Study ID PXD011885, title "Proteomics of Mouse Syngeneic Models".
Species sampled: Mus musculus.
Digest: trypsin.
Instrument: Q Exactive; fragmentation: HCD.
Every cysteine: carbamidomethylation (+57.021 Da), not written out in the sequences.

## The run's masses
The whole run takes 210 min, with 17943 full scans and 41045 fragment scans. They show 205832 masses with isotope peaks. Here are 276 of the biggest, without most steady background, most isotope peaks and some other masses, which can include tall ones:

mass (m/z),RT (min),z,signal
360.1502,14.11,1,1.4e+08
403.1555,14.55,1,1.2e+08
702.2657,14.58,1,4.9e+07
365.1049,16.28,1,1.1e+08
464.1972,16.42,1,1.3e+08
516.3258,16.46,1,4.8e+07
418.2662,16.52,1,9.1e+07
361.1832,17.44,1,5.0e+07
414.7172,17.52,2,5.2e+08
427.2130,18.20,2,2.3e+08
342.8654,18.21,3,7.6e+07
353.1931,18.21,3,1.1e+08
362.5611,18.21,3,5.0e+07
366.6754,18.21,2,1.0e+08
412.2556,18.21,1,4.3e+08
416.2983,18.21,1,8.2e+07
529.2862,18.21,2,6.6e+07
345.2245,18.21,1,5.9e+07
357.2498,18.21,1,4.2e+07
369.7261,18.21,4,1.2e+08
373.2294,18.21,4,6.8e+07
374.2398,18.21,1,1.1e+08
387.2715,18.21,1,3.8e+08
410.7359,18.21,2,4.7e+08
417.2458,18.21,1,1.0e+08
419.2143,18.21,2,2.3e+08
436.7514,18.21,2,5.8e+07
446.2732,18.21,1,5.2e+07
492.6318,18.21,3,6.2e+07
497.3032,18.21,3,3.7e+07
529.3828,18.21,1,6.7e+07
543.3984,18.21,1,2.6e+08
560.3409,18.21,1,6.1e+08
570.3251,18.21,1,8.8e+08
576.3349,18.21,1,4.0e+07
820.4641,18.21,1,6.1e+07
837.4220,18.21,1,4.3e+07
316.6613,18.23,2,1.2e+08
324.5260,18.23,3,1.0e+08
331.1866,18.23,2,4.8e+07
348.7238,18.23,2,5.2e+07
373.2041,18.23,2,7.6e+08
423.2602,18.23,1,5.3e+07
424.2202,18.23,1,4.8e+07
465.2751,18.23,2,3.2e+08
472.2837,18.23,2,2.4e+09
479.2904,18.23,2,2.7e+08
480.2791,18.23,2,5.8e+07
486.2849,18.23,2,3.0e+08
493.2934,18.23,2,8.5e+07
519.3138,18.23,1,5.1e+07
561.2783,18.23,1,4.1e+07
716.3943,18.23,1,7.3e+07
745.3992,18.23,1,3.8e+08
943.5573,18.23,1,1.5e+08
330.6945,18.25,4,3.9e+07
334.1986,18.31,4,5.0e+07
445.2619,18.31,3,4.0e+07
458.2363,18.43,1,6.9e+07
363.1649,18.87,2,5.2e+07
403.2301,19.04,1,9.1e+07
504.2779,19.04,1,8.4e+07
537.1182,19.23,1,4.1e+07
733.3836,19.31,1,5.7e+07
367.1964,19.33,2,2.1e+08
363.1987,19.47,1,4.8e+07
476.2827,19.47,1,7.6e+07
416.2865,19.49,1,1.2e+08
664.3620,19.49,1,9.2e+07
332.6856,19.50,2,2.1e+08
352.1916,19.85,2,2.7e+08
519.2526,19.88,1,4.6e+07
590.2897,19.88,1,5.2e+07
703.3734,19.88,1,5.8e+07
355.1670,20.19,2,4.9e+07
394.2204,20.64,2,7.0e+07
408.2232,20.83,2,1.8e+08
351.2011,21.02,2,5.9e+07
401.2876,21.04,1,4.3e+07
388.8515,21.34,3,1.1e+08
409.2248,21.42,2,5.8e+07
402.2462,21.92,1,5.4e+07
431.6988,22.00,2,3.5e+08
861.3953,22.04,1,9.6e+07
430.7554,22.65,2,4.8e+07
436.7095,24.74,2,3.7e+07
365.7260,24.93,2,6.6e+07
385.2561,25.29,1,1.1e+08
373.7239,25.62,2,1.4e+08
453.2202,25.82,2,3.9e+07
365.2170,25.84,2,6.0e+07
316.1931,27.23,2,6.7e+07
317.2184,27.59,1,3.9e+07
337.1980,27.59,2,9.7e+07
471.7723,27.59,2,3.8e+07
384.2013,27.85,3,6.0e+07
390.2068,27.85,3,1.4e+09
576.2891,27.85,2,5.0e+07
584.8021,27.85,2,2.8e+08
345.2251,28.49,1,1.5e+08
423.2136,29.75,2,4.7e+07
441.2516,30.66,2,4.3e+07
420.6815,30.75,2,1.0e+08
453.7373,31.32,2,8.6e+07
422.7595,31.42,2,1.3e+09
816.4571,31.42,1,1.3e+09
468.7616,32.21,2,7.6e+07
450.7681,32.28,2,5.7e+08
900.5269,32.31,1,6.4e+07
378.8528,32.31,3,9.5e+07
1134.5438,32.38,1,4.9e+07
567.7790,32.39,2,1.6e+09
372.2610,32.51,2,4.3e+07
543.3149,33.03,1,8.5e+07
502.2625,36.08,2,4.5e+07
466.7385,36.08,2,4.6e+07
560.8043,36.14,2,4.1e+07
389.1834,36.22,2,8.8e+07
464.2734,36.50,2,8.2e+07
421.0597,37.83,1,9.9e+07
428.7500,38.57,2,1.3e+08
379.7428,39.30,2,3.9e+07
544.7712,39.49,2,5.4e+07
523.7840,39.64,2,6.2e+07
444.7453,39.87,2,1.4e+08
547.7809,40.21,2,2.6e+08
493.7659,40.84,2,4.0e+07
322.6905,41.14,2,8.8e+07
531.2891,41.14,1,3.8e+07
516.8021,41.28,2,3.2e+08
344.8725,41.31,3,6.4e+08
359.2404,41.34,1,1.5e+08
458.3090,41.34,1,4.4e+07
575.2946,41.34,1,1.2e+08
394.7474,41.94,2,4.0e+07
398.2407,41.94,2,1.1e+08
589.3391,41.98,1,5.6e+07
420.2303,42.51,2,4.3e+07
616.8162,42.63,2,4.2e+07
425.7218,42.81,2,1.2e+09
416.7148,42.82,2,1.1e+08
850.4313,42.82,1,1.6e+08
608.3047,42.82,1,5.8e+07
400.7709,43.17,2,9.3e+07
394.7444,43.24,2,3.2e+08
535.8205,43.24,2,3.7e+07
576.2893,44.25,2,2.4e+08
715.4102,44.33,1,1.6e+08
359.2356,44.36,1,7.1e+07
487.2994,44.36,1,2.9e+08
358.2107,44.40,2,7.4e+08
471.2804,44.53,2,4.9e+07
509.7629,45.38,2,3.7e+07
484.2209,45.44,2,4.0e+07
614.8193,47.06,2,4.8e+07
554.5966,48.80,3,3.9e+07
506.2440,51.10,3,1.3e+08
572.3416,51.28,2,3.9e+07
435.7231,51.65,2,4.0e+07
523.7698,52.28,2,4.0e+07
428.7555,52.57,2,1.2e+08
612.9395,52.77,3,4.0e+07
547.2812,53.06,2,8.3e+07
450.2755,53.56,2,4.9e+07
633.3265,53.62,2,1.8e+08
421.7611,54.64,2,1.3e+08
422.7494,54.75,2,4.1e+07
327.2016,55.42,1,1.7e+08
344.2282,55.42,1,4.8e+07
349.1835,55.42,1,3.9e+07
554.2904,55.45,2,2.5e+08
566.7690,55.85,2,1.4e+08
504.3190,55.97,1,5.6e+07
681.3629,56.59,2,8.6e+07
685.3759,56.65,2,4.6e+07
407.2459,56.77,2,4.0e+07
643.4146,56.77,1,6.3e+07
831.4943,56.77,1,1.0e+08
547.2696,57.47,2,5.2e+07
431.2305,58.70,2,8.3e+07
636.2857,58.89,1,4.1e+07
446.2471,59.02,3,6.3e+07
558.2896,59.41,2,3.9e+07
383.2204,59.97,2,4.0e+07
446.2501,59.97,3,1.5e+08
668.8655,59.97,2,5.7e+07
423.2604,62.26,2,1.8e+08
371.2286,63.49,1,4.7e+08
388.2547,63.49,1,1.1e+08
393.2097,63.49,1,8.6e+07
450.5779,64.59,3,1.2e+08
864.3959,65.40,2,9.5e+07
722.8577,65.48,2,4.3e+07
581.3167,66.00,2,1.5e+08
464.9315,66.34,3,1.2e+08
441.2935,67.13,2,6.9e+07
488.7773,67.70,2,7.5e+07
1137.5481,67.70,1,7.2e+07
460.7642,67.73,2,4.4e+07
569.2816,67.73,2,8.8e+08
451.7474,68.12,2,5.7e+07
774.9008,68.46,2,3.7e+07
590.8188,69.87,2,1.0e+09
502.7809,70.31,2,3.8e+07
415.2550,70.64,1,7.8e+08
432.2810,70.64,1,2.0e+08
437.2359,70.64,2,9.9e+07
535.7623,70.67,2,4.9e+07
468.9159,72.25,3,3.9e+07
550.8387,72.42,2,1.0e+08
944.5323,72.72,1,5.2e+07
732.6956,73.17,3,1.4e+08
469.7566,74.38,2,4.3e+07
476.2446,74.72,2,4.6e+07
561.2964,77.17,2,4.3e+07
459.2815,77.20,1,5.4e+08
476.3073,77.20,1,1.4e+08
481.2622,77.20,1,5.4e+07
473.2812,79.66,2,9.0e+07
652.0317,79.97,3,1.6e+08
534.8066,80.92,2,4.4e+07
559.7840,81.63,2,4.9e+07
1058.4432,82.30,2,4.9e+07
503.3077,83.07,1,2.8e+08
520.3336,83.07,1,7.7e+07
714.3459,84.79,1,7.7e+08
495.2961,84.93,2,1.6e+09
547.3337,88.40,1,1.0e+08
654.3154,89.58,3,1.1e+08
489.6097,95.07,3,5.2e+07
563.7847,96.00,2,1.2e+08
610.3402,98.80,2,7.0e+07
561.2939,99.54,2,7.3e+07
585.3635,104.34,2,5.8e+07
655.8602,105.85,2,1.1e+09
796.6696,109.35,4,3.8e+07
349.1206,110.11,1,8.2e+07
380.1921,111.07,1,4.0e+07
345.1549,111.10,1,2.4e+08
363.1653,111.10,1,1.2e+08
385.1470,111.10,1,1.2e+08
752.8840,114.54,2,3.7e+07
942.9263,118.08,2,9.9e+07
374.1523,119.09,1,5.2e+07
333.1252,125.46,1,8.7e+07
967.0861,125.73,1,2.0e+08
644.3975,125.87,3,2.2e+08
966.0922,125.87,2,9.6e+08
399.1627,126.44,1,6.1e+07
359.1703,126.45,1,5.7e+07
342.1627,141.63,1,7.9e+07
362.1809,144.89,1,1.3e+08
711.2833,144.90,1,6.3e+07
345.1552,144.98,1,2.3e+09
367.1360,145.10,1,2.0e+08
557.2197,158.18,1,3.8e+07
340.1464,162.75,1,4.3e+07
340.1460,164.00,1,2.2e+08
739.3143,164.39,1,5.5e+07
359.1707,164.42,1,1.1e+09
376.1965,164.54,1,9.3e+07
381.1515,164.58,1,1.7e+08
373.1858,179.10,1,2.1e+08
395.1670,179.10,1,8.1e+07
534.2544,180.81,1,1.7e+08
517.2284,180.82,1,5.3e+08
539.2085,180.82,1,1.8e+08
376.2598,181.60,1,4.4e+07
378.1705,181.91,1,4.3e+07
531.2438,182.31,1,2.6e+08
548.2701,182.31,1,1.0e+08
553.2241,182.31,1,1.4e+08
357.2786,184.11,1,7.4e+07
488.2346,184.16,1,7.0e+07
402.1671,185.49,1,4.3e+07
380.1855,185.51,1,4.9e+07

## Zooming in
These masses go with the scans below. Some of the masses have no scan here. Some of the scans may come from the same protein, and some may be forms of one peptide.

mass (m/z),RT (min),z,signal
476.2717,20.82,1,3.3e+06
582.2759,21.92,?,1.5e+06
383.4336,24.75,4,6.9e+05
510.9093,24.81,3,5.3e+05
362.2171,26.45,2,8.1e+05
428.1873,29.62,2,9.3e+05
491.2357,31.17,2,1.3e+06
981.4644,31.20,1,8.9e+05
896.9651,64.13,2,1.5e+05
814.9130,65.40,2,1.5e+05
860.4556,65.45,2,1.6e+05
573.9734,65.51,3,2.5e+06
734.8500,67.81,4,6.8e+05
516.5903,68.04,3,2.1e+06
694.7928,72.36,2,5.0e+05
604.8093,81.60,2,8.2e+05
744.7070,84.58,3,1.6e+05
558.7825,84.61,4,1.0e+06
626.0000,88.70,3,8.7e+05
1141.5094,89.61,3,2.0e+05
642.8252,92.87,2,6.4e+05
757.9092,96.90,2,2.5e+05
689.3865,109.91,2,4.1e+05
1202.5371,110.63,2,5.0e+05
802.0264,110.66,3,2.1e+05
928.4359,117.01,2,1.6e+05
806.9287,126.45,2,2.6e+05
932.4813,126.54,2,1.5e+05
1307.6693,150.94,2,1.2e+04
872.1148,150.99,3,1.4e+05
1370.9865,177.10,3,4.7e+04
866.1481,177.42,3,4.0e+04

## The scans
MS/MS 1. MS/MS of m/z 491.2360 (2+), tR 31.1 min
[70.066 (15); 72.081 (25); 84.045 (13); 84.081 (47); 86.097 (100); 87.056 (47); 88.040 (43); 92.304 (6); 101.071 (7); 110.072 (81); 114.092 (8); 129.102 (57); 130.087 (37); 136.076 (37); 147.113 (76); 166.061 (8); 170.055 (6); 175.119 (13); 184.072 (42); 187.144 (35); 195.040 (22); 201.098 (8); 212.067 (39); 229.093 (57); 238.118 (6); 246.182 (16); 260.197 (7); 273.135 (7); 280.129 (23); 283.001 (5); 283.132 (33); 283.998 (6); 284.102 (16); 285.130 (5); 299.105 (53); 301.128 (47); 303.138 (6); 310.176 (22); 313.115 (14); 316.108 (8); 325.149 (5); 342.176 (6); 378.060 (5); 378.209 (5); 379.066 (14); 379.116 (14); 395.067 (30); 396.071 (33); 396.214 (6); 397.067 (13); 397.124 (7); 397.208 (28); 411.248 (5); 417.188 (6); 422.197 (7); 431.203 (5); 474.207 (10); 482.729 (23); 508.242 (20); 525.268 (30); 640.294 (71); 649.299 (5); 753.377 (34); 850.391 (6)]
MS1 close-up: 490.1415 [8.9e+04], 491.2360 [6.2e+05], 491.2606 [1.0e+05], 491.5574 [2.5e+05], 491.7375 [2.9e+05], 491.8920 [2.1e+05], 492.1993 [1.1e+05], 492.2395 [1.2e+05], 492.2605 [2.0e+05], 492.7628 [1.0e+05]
ID: NNIDQSYK (firm, 99%)
Protein: Dehydrogenase/reductase SDR family member 7 (Dhrs7, Q9CXR1)
Fragment matches: imm. Q-NH3 = 84.05 | imm. K-NH3 = 84.08 | imm. L/I = 86.10 | a1 = 87.06 | imm. D = 88.04 | imm. Q = 101.07 | y1-H2O = 129.10 | y1-NH3 = 130.09 | imm. Y = 136.08 | y1 = 147.11 | a2 = 201.10 | b2-NH3 = 212.07 | b2 = 229.09 | y2 = 310.18 | b3-NH3 = 325.15 | b3 = 342.18 | y3 = 397.21 | y4-NH3 = 508.24 | y4 = 525.27 | y5 = 640.29 | y6 = 753.38 | y7-NH3 = 850.39

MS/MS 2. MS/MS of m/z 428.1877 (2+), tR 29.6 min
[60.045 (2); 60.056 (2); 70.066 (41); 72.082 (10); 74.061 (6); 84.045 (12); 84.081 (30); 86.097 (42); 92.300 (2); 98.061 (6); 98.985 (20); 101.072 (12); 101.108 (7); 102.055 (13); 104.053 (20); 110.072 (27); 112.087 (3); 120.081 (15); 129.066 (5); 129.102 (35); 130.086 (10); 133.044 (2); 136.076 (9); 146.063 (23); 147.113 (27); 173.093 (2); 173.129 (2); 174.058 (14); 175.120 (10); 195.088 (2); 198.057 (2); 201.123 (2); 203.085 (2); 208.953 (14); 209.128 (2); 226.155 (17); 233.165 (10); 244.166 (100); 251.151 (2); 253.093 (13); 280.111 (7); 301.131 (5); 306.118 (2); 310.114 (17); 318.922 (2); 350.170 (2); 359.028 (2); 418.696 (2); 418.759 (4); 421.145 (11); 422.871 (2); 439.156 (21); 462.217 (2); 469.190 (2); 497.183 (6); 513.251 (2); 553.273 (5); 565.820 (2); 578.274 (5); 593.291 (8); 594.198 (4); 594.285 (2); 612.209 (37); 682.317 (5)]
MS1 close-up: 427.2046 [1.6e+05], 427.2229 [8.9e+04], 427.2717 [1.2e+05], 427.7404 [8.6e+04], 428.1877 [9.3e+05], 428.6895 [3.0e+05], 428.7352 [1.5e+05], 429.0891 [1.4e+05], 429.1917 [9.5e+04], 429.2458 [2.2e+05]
ID: (ac)-MEGHDPK (firm, 99%)
Protein: a variant or close relative of Heterogeneous nuclear ribonucleoprotein A3 (Hnrnpa3, Q8BG05)
Fragment matches: imm. P = 70.07 | imm. E-H2O = 84.05 | imm. K-NH3 = 84.08 | imm. K = 101.11 | imm. E = 102.06 | imm. M = 104.05 | imm. H = 110.07 | y1-H2O = 129.10 | y1-NH3 = 130.09 | a1 = 146.06 | y1 = 147.11 | b1 = 174.06 | internal GH = 195.09 | y2-H2O = 226.16 | y2 = 244.17 | internal HD = 253.09 | internal GHD = 310.11 | internal EGHD = 439.16 | a4 = 469.19 | b4 = 497.18 | y5 = 553.27 | b5-H2O = 594.20 | b5 = 612.21 | y6 = 682.32

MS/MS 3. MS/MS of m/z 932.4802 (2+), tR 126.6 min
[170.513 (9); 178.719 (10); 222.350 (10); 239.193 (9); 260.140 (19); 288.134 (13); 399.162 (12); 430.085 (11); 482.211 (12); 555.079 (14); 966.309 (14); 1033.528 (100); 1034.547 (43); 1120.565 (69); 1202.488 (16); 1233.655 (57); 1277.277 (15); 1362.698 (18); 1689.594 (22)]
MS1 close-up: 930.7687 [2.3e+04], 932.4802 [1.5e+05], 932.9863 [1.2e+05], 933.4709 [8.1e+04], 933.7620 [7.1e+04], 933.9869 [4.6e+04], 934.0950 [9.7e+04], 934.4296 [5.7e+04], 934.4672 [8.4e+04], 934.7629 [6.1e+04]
ID: TWTLELSPELVSMTTR (good, 90%)
Protein: MKIAA0225 protein (Nup205, Q6ZQG1)
Fragment matches: a2 = 260.14 | b2 = 288.13 | y9 = 1033.53 | y10 = 1120.57 | y11 = 1233.66 | y12 = 1362.70

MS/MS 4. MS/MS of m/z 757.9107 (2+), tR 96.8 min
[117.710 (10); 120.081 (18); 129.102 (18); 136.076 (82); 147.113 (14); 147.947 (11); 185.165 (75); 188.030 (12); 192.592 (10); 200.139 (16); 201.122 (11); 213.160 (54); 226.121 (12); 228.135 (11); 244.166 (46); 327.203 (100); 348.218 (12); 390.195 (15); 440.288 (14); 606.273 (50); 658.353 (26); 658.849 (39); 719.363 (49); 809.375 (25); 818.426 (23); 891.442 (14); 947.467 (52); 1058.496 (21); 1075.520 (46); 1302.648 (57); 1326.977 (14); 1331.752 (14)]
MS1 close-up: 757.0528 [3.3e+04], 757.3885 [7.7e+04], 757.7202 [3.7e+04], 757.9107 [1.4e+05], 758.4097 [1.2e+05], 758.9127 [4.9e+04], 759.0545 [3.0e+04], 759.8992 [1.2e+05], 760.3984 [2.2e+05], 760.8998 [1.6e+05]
ID: IVNLQEVLSENEK (firm, 99%)
Protein: Structural maintenance of chromosomes protein 2 (Smc2, Q8CG48)
Fragment matches: y1-H2O = 129.10 | y1 = 147.11 | a2 = 185.17 | internal NL-CO = 200.14 | internal LS = 201.12 | b2 = 213.16 | internal NL = 228.14 | b3 = 327.20 | y3 = 390.20 | b4 = 440.29 | y5 = 606.27 | y6 = 719.36 | y7 = 818.43 | y8 = 947.47 | y9-NH3 = 1058.50 | y9 = 1075.52 | y11 = 1302.65

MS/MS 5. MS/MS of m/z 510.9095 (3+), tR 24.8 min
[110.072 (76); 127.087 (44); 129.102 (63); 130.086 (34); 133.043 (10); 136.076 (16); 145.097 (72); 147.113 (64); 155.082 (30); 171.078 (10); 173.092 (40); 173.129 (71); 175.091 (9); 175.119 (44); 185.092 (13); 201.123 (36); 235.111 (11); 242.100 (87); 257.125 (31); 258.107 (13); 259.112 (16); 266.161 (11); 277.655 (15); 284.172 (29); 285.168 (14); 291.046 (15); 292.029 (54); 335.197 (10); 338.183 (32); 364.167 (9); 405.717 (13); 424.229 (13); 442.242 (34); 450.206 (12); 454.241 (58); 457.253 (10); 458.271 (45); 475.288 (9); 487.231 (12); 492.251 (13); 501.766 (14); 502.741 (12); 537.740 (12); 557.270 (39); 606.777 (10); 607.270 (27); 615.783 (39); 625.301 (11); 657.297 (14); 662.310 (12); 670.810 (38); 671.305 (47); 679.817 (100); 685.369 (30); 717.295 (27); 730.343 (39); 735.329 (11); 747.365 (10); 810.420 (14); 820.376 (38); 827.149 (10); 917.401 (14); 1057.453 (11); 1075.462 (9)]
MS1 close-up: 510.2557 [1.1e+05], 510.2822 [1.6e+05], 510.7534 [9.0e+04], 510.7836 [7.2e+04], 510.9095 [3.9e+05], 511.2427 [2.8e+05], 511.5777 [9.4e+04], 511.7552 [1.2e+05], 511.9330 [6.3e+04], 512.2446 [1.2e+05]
ID: ATQRPPYCDGTHK (firm, 99%)
Protein: CDGSH iron-sulfur domain-containing protein 3, mitochondrial (Cisd3, B1AR13)
Fragment matches: imm. H = 110.07 | y1-H2O = 129.10 | y1-NH3 = 130.09 | imm. C(cam) = 133.04 | imm. Y = 136.08 | a2 = 145.10 | y1 = 147.11 | b2-H2O = 155.08 | b2 = 173.09 | y2-H2O = 266.16 | b5(2+) = 277.66 | y2 = 284.17 | internal QR = 285.17 | y4-H2O = 424.23 | y4 = 442.24 | b4 = 457.25 | y12(3+) = 487.23 | y9(2+) = 537.74 | y5 = 557.27 | y10-H2O(2+) = 606.78 | y10-NH3(2+) = 607.27 | y10(2+) = 615.78 | y11-H2O(2+) = 670.81 | y11-NH3(2+) = 671.31 | y11(2+) = 679.82 | y6 = 717.30 | y12(2+) = 730.34 | y9-NH3 = 1057.45

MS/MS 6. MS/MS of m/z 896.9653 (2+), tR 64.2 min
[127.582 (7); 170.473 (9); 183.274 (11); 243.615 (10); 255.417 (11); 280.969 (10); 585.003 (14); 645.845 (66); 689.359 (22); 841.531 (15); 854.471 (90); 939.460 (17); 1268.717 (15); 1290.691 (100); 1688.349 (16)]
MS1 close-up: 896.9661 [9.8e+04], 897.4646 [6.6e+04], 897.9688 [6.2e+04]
ID: SIGSASPGPGQPPLSSPTR (tentative, 60%)
Protein: Palmitoyltransferase ZDHHC5 (Zdhhc5, Q8VDZ4), if the peptide is right
Fragment matches: y13(2+) = 645.85 | y14(2+) = 689.36 | y8 = 854.47 | b11 = 939.46 | y13 = 1290.69

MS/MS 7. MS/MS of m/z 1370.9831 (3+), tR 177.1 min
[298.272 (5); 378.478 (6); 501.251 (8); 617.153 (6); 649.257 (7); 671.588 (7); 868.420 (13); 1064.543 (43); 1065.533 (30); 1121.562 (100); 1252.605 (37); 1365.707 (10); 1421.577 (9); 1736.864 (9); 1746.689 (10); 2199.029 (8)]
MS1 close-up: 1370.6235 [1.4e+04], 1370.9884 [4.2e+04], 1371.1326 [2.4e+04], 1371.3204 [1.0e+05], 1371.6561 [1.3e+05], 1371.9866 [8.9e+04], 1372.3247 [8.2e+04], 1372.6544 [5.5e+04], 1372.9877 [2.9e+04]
ID: AMVAQPAEQCCGESVQPFLASILEELMGPVSSGFSEVR (tentative, 60%)
Protein: Protein Niban 1 (Niban1, Q3UW53), if the peptide is right
Fragment matches: b5 = 501.25 | y8 = 868.42 | y10 = 1064.54 | y11 = 1121.56 | y12 = 1252.61 | y16 = 1736.86

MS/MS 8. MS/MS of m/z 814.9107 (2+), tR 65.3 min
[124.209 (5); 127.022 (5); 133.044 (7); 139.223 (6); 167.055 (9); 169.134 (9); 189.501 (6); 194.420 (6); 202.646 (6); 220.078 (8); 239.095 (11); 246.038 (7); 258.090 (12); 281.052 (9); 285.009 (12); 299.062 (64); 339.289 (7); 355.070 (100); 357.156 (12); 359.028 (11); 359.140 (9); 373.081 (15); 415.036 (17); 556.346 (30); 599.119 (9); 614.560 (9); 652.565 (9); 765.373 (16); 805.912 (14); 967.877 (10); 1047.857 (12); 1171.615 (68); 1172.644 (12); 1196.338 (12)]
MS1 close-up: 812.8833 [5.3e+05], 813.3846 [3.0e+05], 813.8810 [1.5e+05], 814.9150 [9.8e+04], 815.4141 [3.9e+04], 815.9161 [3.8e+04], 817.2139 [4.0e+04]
ID: VPCTPVACSTPAQLK (good, 90%)
Protein: ATPase family AAA domain-containing protein 2 (Atad2, Q8CDM1)
Fragment matches: imm. C(cam) = 133.04 | a2 = 169.13 | b3 = 357.16 | internal PCT = 359.14 | y5 = 556.35 | y14(2+) = 765.37 | p-H2O(2+) = 805.91 | y11 = 1171.62

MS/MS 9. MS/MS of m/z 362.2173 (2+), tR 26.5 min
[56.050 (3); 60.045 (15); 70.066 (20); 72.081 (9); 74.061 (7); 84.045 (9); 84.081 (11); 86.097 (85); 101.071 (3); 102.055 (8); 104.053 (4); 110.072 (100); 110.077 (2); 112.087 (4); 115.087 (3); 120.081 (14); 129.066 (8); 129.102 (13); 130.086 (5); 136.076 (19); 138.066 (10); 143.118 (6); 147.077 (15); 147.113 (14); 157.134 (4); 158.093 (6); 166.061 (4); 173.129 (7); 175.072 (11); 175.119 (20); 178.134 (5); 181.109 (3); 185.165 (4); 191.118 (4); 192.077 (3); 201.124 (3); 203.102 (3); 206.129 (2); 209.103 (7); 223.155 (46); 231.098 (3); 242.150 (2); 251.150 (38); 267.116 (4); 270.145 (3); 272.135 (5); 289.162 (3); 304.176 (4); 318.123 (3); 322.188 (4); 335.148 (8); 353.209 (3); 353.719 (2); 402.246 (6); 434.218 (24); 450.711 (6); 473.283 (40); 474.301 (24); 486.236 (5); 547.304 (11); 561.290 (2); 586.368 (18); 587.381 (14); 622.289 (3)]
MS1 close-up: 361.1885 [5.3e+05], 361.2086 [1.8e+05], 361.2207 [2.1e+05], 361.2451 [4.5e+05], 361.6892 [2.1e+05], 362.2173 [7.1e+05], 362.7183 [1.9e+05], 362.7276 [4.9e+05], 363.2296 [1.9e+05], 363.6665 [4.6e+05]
ID: HLALGGR (firm, 99%)
Protein: WD repeat-containing protein 46 (Wdr46, Q9Z0H1)
Fragment matches: imm. L/I = 86.10 | imm. H = 110.07 | imm. R-NH3 = 112.09 | y1-NH3 = 158.09 | y1 = 175.12 | a2 = 223.16 | internal ALG = 242.15 | b2 = 251.15 | y3-NH3 = 272.14 | y3 = 289.16 | b3-H2O = 304.18 | b3 = 322.19 | p-H2O(2+) = 353.21 | y4 = 402.25 | y5 = 473.28 | y6 = 586.37

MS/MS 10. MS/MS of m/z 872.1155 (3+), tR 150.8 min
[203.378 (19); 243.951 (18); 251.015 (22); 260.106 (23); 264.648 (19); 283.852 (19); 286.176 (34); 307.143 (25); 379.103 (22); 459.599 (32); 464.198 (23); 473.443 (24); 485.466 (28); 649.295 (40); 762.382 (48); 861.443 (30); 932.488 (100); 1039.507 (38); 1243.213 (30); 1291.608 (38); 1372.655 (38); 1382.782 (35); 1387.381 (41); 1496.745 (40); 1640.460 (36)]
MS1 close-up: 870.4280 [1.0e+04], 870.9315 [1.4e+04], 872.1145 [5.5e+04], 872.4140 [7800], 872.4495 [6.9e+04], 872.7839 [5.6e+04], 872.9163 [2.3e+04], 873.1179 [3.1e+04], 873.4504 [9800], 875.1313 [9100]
ID: IATLDMPSDQIAANLQAVINEVCK (good, 90%)
Protein: Large ribosomal subunit protein uL1m (Mrpl1, Q99N96)
Fragment matches: b3 = 286.18 | y2 = 307.14 | y5 = 649.30 | y6 = 762.38 | y7 = 861.44 | y8 = 932.49

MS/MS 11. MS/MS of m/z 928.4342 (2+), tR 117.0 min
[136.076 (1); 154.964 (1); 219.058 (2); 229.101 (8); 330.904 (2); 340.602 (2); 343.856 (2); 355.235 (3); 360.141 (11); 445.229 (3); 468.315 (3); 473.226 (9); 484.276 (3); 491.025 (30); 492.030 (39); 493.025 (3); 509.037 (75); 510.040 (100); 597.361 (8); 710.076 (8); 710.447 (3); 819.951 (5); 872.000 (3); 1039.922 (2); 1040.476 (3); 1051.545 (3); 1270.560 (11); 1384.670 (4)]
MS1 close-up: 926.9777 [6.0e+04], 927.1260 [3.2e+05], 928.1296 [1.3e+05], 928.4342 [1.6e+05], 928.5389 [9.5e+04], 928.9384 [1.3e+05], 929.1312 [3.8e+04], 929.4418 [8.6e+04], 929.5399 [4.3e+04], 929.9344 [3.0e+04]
ID: PMMIITEYMENGALDK (good, 85%)
Protein: Ephrin type-A receptor 2 (Epha2, Q03145)
Fragment matches: imm. Y = 136.08 | b2 = 229.10 | b3 = 360.14 | a4 = 445.23 | b4 = 473.23 | y9 = 1040.48 | y11 = 1270.56

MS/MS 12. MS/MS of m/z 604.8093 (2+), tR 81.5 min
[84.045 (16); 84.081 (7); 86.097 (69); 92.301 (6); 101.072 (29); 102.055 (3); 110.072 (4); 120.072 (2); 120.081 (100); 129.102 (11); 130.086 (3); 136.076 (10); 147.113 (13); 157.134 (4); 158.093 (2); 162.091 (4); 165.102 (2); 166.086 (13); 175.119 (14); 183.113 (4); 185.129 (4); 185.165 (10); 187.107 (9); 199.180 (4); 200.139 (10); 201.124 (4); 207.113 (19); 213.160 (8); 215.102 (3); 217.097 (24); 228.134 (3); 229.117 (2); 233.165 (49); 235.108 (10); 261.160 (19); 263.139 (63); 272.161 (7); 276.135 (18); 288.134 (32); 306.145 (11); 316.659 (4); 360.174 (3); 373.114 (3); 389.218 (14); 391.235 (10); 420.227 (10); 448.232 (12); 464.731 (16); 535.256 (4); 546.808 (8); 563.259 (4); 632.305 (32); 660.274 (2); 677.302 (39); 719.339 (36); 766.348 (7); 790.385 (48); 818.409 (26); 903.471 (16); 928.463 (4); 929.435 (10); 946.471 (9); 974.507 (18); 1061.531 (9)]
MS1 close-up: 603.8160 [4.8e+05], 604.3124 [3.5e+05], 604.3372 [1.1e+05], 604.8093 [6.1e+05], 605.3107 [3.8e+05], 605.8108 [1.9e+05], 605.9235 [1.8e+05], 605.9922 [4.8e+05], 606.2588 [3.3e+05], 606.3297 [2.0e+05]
ID: FSALLNDCIR (firm, 99%)
Protein: Protein Niban 1 (Niban1, Q3UW53)
Fragment matches: imm. L/I = 86.10 | imm. F = 120.08 | internal AL-CO = 157.13 | y1-NH3 = 158.09 | y1 = 175.12 | internal AL = 185.13 | internal LN-CO = 200.14 | a2 = 207.11 | b2-H2O = 217.10 | internal LN = 228.13 | b2 = 235.11 | internal SAL = 272.16 | b3-H2O = 288.13 | b3 = 306.15 | y3 = 448.23 | y4 = 563.26 | y5-NH3 = 660.27 | y5 = 677.30 | y6 = 790.39 | y7 = 903.47 | y8 = 974.51 | y9 = 1061.53

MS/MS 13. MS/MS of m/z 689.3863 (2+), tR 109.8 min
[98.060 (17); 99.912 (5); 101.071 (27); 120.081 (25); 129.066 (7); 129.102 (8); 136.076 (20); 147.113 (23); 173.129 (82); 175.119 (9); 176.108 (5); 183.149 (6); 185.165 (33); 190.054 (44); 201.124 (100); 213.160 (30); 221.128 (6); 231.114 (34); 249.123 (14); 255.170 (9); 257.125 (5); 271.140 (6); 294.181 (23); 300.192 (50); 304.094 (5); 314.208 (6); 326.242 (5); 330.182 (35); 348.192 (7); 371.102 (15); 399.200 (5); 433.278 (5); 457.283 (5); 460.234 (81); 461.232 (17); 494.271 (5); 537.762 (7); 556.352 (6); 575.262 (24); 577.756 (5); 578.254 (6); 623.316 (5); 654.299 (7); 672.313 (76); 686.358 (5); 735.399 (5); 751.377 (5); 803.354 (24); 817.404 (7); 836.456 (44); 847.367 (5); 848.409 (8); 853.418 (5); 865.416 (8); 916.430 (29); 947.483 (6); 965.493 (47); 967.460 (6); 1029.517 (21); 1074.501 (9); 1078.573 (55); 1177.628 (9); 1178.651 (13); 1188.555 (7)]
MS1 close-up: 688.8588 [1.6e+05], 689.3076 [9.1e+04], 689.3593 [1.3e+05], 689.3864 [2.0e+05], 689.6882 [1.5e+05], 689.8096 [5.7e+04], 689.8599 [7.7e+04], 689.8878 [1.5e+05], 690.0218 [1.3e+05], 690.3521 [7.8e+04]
ID: SLVLETNLDVFK (firm, 99%)
Protein: Dehydrogenase/reductase SDR family member 7 (Dhrs7, Q9CXR1)
Fragment matches: imm. F = 120.08 | y1-H2O = 129.10 | y1 = 147.11 | a2 = 173.13 | b2 = 201.12 | y2 = 294.18 | b3 = 300.19 | internal LVL = 326.24 | y6 = 735.40 | y7 = 836.46 | y8-H2O = 947.48 | y8 = 965.49 | y9 = 1078.57

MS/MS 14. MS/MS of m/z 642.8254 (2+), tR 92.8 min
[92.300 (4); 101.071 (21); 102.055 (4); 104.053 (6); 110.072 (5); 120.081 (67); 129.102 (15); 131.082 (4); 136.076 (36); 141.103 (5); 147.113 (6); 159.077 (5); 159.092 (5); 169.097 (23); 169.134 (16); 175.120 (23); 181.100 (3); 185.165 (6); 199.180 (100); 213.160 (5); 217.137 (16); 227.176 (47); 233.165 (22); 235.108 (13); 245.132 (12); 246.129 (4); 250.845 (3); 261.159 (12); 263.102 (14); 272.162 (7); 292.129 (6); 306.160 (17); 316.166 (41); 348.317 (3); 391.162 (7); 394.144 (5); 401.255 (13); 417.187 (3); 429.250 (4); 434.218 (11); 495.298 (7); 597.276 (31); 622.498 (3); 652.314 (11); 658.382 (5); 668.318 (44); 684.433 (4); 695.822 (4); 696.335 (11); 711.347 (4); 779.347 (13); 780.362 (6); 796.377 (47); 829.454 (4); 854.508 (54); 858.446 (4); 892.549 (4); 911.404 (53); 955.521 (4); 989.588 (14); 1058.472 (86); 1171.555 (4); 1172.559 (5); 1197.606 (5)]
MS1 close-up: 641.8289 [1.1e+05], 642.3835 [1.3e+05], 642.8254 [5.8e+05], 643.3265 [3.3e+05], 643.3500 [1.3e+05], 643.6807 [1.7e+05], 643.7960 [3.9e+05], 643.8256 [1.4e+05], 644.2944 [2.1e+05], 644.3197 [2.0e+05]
ID: LLFDQAYQMR (firm, 99%)
Protein: ATPase family AAA domain-containing protein 2 (Atad2, Q8CDM1)
Fragment matches: imm. Q = 101.07 | imm. M = 104.05 | imm. F = 120.08 | imm. Y = 136.08 | y1 = 175.12 | a2 = 199.18 | b2 = 227.18 | internal LF-CO = 233.17 | internal AY = 235.11 | internal LF = 261.16 | internal FD = 263.10 | internal YQ = 292.13 | y2 = 306.16 | internal FDQ = 391.16 | y3-NH3 = 417.19 | y3 = 434.22 | y4 = 597.28 | y5 = 668.32 | y6-NH3 = 779.35 | y6 = 796.38 | y7 = 911.40 | y8 = 1058.47 | y9 = 1171.56 | y9+i = 1172.56

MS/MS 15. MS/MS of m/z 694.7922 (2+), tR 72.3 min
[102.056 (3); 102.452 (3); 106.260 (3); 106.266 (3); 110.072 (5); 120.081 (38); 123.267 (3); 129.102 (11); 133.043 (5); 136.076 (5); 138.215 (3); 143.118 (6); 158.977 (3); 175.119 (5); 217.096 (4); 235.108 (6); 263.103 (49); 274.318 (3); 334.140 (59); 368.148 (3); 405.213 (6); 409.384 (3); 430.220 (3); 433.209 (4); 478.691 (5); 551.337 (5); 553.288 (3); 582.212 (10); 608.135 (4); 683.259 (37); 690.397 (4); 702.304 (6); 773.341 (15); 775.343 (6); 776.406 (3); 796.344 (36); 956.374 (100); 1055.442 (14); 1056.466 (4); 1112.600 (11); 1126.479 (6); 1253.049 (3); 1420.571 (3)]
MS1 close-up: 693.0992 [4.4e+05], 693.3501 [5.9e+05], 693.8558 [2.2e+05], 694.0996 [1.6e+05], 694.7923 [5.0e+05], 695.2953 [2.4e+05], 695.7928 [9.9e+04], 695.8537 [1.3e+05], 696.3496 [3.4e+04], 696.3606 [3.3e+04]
ID: FDAVCLTCCSR (firm, 99%)
Protein: SUMO-activating enzyme subunit 1 (Sae1, Q9R1T2)
Fragment matches: imm. F = 120.08 | imm. C(cam) = 133.04 | y1 = 175.12 | a2 = 235.11 | b2 = 263.10 | b3 = 334.14 | a4 = 405.21 | b4 = 433.21 | y7(2+) = 478.69 | y4 = 582.21 | y5 = 683.26 | y6 = 796.34 | y7 = 956.37 | y8 = 1055.44 | y9 = 1126.48

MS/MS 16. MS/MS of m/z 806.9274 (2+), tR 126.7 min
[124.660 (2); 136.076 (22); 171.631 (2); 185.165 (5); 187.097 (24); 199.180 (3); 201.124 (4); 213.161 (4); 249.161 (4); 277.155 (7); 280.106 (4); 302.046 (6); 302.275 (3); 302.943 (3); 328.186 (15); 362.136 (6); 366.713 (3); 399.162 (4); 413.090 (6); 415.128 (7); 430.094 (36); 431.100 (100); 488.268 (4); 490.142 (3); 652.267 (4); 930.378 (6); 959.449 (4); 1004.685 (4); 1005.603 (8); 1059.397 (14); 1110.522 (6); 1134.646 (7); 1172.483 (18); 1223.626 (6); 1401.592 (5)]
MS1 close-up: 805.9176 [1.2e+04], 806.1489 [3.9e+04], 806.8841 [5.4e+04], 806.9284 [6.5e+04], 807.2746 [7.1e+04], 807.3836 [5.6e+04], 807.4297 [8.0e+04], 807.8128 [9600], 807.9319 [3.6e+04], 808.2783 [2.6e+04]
ID: LYIIYNMLEVADR (good, 90%)
Protein: Transmembrane anterior posterior transformation protein 1 (Tapt1, Q4VBD2)
Fragment matches: imm. Y = 136.08 | a2 = 249.16 | b2 = 277.16 | y9 = 1110.52 | y10 = 1223.63
Apparently also in the isolation window: VLDILEDYCMWR (2+, m/z 806.88): b2 = 213.16 | b3 = 328.19 | y4 = 652.27 | y7 = 1059.40 | y8 = 1172.48

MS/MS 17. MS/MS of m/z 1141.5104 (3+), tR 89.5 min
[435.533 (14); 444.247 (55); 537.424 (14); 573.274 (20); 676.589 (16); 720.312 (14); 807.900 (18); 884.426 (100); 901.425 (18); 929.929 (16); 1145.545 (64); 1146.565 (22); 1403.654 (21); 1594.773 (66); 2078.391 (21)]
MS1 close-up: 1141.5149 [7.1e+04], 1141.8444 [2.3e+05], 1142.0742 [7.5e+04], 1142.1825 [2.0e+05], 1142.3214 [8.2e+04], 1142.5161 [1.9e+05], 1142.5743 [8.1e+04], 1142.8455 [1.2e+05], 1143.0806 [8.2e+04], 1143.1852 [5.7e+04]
ID: GSTSQSTSGGLTENTSCPGPIEEPFEAQEPAEK (tentative, 60%)
Protein: Protein Niban 1 (Niban1, Q3UW53), if the peptide is right
Fragment matches: y4 = 444.25 | y10(2+) = 573.27 | y16(2+) = 884.43 | y8 = 901.43 | y10 = 1145.55 | y12 = 1403.65

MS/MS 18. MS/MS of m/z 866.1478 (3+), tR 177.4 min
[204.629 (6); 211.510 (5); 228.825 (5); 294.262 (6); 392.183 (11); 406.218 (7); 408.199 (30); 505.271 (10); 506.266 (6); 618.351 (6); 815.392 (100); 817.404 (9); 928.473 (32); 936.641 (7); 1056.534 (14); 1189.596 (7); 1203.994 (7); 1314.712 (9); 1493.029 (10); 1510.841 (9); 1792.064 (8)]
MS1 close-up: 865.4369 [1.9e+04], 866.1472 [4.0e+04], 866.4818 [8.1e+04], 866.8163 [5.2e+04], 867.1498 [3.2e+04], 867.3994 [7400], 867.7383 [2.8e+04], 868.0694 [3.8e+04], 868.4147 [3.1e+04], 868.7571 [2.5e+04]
ID: LYDIILQNLVELLQLPGLEEDR (good, 90%)
Protein: Signal recognition particle subunit SRP68 (Srp68, Q8BMA6)
Fragment matches: b3 = 392.18 | y7(2+) = 408.20 | b4 = 505.27 | b5 = 618.35 | y7 = 815.39 | y8 = 928.47 | y9 = 1056.53

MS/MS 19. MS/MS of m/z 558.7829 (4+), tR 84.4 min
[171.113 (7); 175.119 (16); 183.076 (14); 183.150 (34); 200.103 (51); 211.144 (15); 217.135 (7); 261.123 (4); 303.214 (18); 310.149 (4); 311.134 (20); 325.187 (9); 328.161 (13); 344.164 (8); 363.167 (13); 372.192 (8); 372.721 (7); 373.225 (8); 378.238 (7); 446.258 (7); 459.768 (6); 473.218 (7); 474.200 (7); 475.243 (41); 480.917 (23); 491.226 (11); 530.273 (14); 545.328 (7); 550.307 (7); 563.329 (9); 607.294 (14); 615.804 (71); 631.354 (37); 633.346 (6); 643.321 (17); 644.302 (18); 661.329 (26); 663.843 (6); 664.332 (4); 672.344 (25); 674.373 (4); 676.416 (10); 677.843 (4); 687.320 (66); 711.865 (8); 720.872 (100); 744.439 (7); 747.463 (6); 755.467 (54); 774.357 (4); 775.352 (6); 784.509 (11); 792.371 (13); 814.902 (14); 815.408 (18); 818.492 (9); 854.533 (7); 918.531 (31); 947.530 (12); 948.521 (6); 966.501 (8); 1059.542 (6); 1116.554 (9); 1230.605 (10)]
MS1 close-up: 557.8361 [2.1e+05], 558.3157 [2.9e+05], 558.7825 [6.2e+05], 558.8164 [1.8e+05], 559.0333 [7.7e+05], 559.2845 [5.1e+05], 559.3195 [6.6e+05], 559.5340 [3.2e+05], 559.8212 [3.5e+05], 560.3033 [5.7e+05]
ID: QAQYLGMPINGPFKPDHYR (firm, 99%)
Protein: Adenosylhomocysteinase (Ahcy, P50247)
Fragment matches: internal LG = 171.11 | y1 = 175.12 | b2-NH3 = 183.08 | internal PI-CO = 183.15 | b2 = 200.10 | internal PI = 211.14 | b3-H2O = 310.15 | b3-NH3 = 311.13 | internal PIN = 325.19 | b3 = 328.16 | y5(2+) = 344.16 | internal AQY = 363.17 | internal PFK = 373.23 | b4-H2O = 473.22 | b4-NH3 = 474.20 | y3 = 475.24 | y12(3+) = 480.92 | b4 = 491.23 | y8(2+) = 530.27 | y10-NH3(2+) = 607.29 | y10(2+) = 615.80 | b6-H2O = 643.32 | b6-NH3 = 644.30 | b6 = 661.33 | y11(2+) = 672.34 | y5 = 687.32 | y12-H2O(2+) = 711.87 | y12(2+) = 720.87 | b7-H2O = 774.36 | b7-NH3 = 775.35 | b7 = 792.37 | y14(2+) = 814.90 | y6 = 815.41 | y8 = 1059.54 | b10 = 1116.55 | y10 = 1230.61

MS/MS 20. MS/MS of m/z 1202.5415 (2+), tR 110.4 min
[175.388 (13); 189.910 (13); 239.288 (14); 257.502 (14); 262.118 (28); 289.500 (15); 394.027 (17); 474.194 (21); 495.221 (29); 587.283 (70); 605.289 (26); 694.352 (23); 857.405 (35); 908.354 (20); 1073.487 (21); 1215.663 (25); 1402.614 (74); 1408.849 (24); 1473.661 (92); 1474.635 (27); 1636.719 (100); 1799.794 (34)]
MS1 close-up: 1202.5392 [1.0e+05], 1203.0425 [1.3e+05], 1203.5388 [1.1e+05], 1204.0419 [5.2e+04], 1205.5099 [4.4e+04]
ID: ETFNLYYAESDVDYGTNFQK (good, 90%)
Protein: Ephrin type-A receptor 2 (Epha2, Q03145)
Fragment matches: internal FN = 262.12 | b4-H2O = 474.19 | b5-H2O = 587.28 | b5 = 605.29 | y6 = 694.35 | y7 = 857.41 | y12 = 1402.61 | y13 = 1473.66 | y14 = 1636.72 | y15 = 1799.79

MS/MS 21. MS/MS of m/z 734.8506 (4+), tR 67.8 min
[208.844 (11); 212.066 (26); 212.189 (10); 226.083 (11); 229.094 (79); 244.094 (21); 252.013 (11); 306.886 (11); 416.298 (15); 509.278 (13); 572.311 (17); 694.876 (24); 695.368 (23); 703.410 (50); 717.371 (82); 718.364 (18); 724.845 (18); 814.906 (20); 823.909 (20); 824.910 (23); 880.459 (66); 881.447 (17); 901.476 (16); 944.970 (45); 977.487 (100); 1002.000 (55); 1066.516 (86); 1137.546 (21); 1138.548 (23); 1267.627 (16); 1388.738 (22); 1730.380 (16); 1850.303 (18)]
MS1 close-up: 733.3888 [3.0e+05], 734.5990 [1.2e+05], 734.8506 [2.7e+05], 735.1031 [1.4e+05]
ID: NNSSSSNIENELEEPKETTEGTELRK via the M+1 peak (good, 85%) or NNSSSSN(deam)IENELEEPKETTEGTELRK (speculative, 5%)
The 1 Da shift has two readings: isotope or deamidation.
Protein: ATPase family AAA domain-containing protein 2 (Atad2, Q8CDM1)
Fragment matches (first sequence): b2-NH3 = 212.07 | internal EN-H2O = 226.08 | b2 = 229.09 | internal EN = 244.09 | y3 = 416.30 | y12(2+) = 694.88 | y6 = 703.41 | y14-H2O(2+) = 814.91 | y14(2+) = 823.91 | y15(2+) = 880.46 | y16(2+) = 944.97 | y17(2+) = 1002.00 | y18(2+) = 1066.52 | y12 = 1388.74

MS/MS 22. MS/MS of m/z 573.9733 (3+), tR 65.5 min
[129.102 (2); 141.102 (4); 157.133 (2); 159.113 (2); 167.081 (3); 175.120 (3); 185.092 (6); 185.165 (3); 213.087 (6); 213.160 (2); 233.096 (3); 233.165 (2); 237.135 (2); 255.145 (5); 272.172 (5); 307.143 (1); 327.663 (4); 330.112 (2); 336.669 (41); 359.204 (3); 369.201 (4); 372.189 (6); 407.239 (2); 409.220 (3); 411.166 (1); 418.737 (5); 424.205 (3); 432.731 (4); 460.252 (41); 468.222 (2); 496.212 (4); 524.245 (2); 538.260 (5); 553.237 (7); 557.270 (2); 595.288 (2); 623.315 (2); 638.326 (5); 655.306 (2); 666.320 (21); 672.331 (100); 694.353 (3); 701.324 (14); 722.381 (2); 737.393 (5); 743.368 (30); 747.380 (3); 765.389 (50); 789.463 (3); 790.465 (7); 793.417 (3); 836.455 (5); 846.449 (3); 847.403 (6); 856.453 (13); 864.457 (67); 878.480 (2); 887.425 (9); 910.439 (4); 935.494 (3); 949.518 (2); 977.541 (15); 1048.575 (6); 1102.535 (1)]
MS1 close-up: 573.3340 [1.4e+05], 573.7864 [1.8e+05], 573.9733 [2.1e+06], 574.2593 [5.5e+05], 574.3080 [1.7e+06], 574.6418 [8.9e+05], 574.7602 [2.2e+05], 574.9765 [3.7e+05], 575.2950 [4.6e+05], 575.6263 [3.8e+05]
ID: AASEHGLVVIAPDTSPR (firm, 99%)
Protein: S-formylglutathione hydrolase (Esd, Q9R0P3)
Fragment matches: internal SP-H2O = 167.08 | y1 = 175.12 | internal SP = 185.09 | internal LV-CO = 185.17 | internal PD = 213.09 | internal LV = 213.16 | y2-NH3 = 255.15 | y2 = 272.17 | y6-H2O(2+) = 327.66 | y6(2+) = 336.67 | y3 = 359.20 | y7(2+) = 372.19 | internal HGLV = 407.24 | b9(2+) = 432.73 | y4 = 460.25 | a5 = 468.22 | b5 = 496.21 | b6 = 553.24 | y5-H2O = 557.27 | a7 = 638.33 | y6-NH3 = 655.31 | b7 = 666.32 | y6 = 672.33 | y14-NH3(2+) = 737.39 | y7 = 743.37 | b8-H2O = 747.38 | b8 = 765.39 | b9-H2O = 846.45 | y8 = 856.45 | b9 = 864.46 | b10 = 977.54 | b11 = 1048.58

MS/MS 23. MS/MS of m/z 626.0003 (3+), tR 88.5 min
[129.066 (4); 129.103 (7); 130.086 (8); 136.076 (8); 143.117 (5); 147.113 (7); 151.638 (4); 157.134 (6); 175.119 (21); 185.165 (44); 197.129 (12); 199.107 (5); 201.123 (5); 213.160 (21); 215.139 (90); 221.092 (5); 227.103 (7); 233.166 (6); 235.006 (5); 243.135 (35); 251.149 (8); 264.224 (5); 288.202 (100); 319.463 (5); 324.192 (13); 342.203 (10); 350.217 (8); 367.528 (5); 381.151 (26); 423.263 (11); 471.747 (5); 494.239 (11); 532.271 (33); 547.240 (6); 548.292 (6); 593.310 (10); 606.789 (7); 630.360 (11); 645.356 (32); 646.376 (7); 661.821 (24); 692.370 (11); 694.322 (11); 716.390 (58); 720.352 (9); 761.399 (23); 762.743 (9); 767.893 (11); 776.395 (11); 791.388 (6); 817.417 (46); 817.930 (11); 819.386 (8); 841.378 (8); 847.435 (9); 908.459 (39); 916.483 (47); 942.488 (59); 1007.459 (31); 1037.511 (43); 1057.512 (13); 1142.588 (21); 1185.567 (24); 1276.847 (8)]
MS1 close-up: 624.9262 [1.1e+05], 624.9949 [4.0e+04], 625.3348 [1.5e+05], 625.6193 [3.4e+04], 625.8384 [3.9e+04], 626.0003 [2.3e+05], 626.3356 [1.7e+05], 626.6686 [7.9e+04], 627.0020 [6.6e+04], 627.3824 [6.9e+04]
ID: EIVVIHQDPEALEDIR (firm, 99%)
Protein: Isoleucine--tRNA ligase, cytoplasmic (Iars1, Q8BU30)
Fragment matches: y1 = 175.12 | internal IV-CO = 185.17 | internal PE-CO = 199.11 | internal IV = 213.16 | a2 = 215.14 | internal PE = 227.10 | b2 = 243.14 | internal IH = 251.15 | y2 = 288.20 | b3-H2O = 324.19 | b3 = 342.20 | internal VIH = 350.22 | internal HQD = 381.15 | b4-H2O = 423.26 | y8(2+) = 471.75 | internal IHQD = 494.24 | y4 = 532.27 | y5 = 645.36 | y11(2+) = 661.82 | y6 = 716.39 | y13(2+) = 767.89 | y14(2+) = 817.42 | b8-H2O = 916.48 | y8 = 942.49 | y9 = 1057.51 | b10-H2O = 1142.59 | y10 = 1185.57

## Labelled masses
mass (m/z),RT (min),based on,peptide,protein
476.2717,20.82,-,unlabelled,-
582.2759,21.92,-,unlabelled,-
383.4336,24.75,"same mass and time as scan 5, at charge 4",ATQRPPYCDGTHK,Cisd3
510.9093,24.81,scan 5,ATQRPPYCDGTHK,Cisd3
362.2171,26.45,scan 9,HLALGGR,Wdr46
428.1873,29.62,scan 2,(ac)-MEGHDPK,a variant or close relative of Hnrnpa3
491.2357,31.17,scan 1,NNIDQSYK,Dhrs7
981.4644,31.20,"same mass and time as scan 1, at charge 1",NNIDQSYK,Dhrs7
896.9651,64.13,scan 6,SIGSASPGPGQPPLSSPTR (uncertain),"Zdhhc5, if the peptide is right"
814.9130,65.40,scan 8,VPCTPVACSTPAQLK,Atad2
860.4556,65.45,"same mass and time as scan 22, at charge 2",AASEHGLVVIAPDTSPR,Esd
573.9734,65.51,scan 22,AASEHGLVVIAPDTSPR,Esd
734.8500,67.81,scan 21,NNSSSSNIENELEEPKETTEGTELRK via the M+1 peak,Atad2
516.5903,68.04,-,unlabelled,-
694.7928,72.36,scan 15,FDAVCLTCCSR,Sae1
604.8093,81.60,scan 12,FSALLNDCIR,Niban1
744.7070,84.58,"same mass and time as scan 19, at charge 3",QAQYLGMPINGPFKPDHYR,Ahcy
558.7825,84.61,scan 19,QAQYLGMPINGPFKPDHYR,Ahcy
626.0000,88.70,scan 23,EIVVIHQDPEALEDIR,Iars1
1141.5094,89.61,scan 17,GSTSQSTSGGLTENTSCPGPIEEPFEAQEPAEK (uncertain),"Niban1, if the peptide is right"
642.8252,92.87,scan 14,LLFDQAYQMR,Atad2
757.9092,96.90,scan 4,IVNLQEVLSENEK,Smc2
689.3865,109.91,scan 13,SLVLETNLDVFK,Dhrs7
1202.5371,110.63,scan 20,ETFNLYYAESDVDYGTNFQK,Epha2
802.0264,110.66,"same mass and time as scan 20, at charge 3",ETFNLYYAESDVDYGTNFQK,Epha2
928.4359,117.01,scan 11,PMMIITEYMENGALDK,Epha2
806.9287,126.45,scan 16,LYIIYNMLEVADR,Tapt1
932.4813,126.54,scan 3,TWTLELSPELVSMTTR,Nup205
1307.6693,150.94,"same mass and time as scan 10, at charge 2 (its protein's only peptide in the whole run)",IATLDMPSDQIAANLQAVINEVCK,Mrpl1 (rests on one peptide)
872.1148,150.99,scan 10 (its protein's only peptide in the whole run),IATLDMPSDQIAANLQAVINEVCK,Mrpl1 (rests on one peptide)
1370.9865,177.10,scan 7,AMVAQPAEQCCGESVQPFLASILEELMGPVSSGFSEVR (uncertain),"Niban1, if the peptide is right"
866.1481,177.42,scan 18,LYDIILQNLVELLQLPGLEEDR,Srp68

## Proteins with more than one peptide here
- Scans 1 and 13: 2 peptides of Dehydrogenase/reductase SDR family member 7 (Dhrs7, Q9CXR1). These scans cover residues 145-156 and 256-263 of its 338 residues.
- Scans 8, 14 and 21: 3 peptides of ATPase family AAA domain-containing protein 2 (Atad2, Q8CDM1). These scans cover residues 170-179, 798-812 and 889-914 of its 1040 residues.
- Scans 11 and 20: 2 peptides of Ephrin type-A receptor 2 (Epha2, Q03145). These scans cover residues 116-135 and 688-703 of its 977 residues.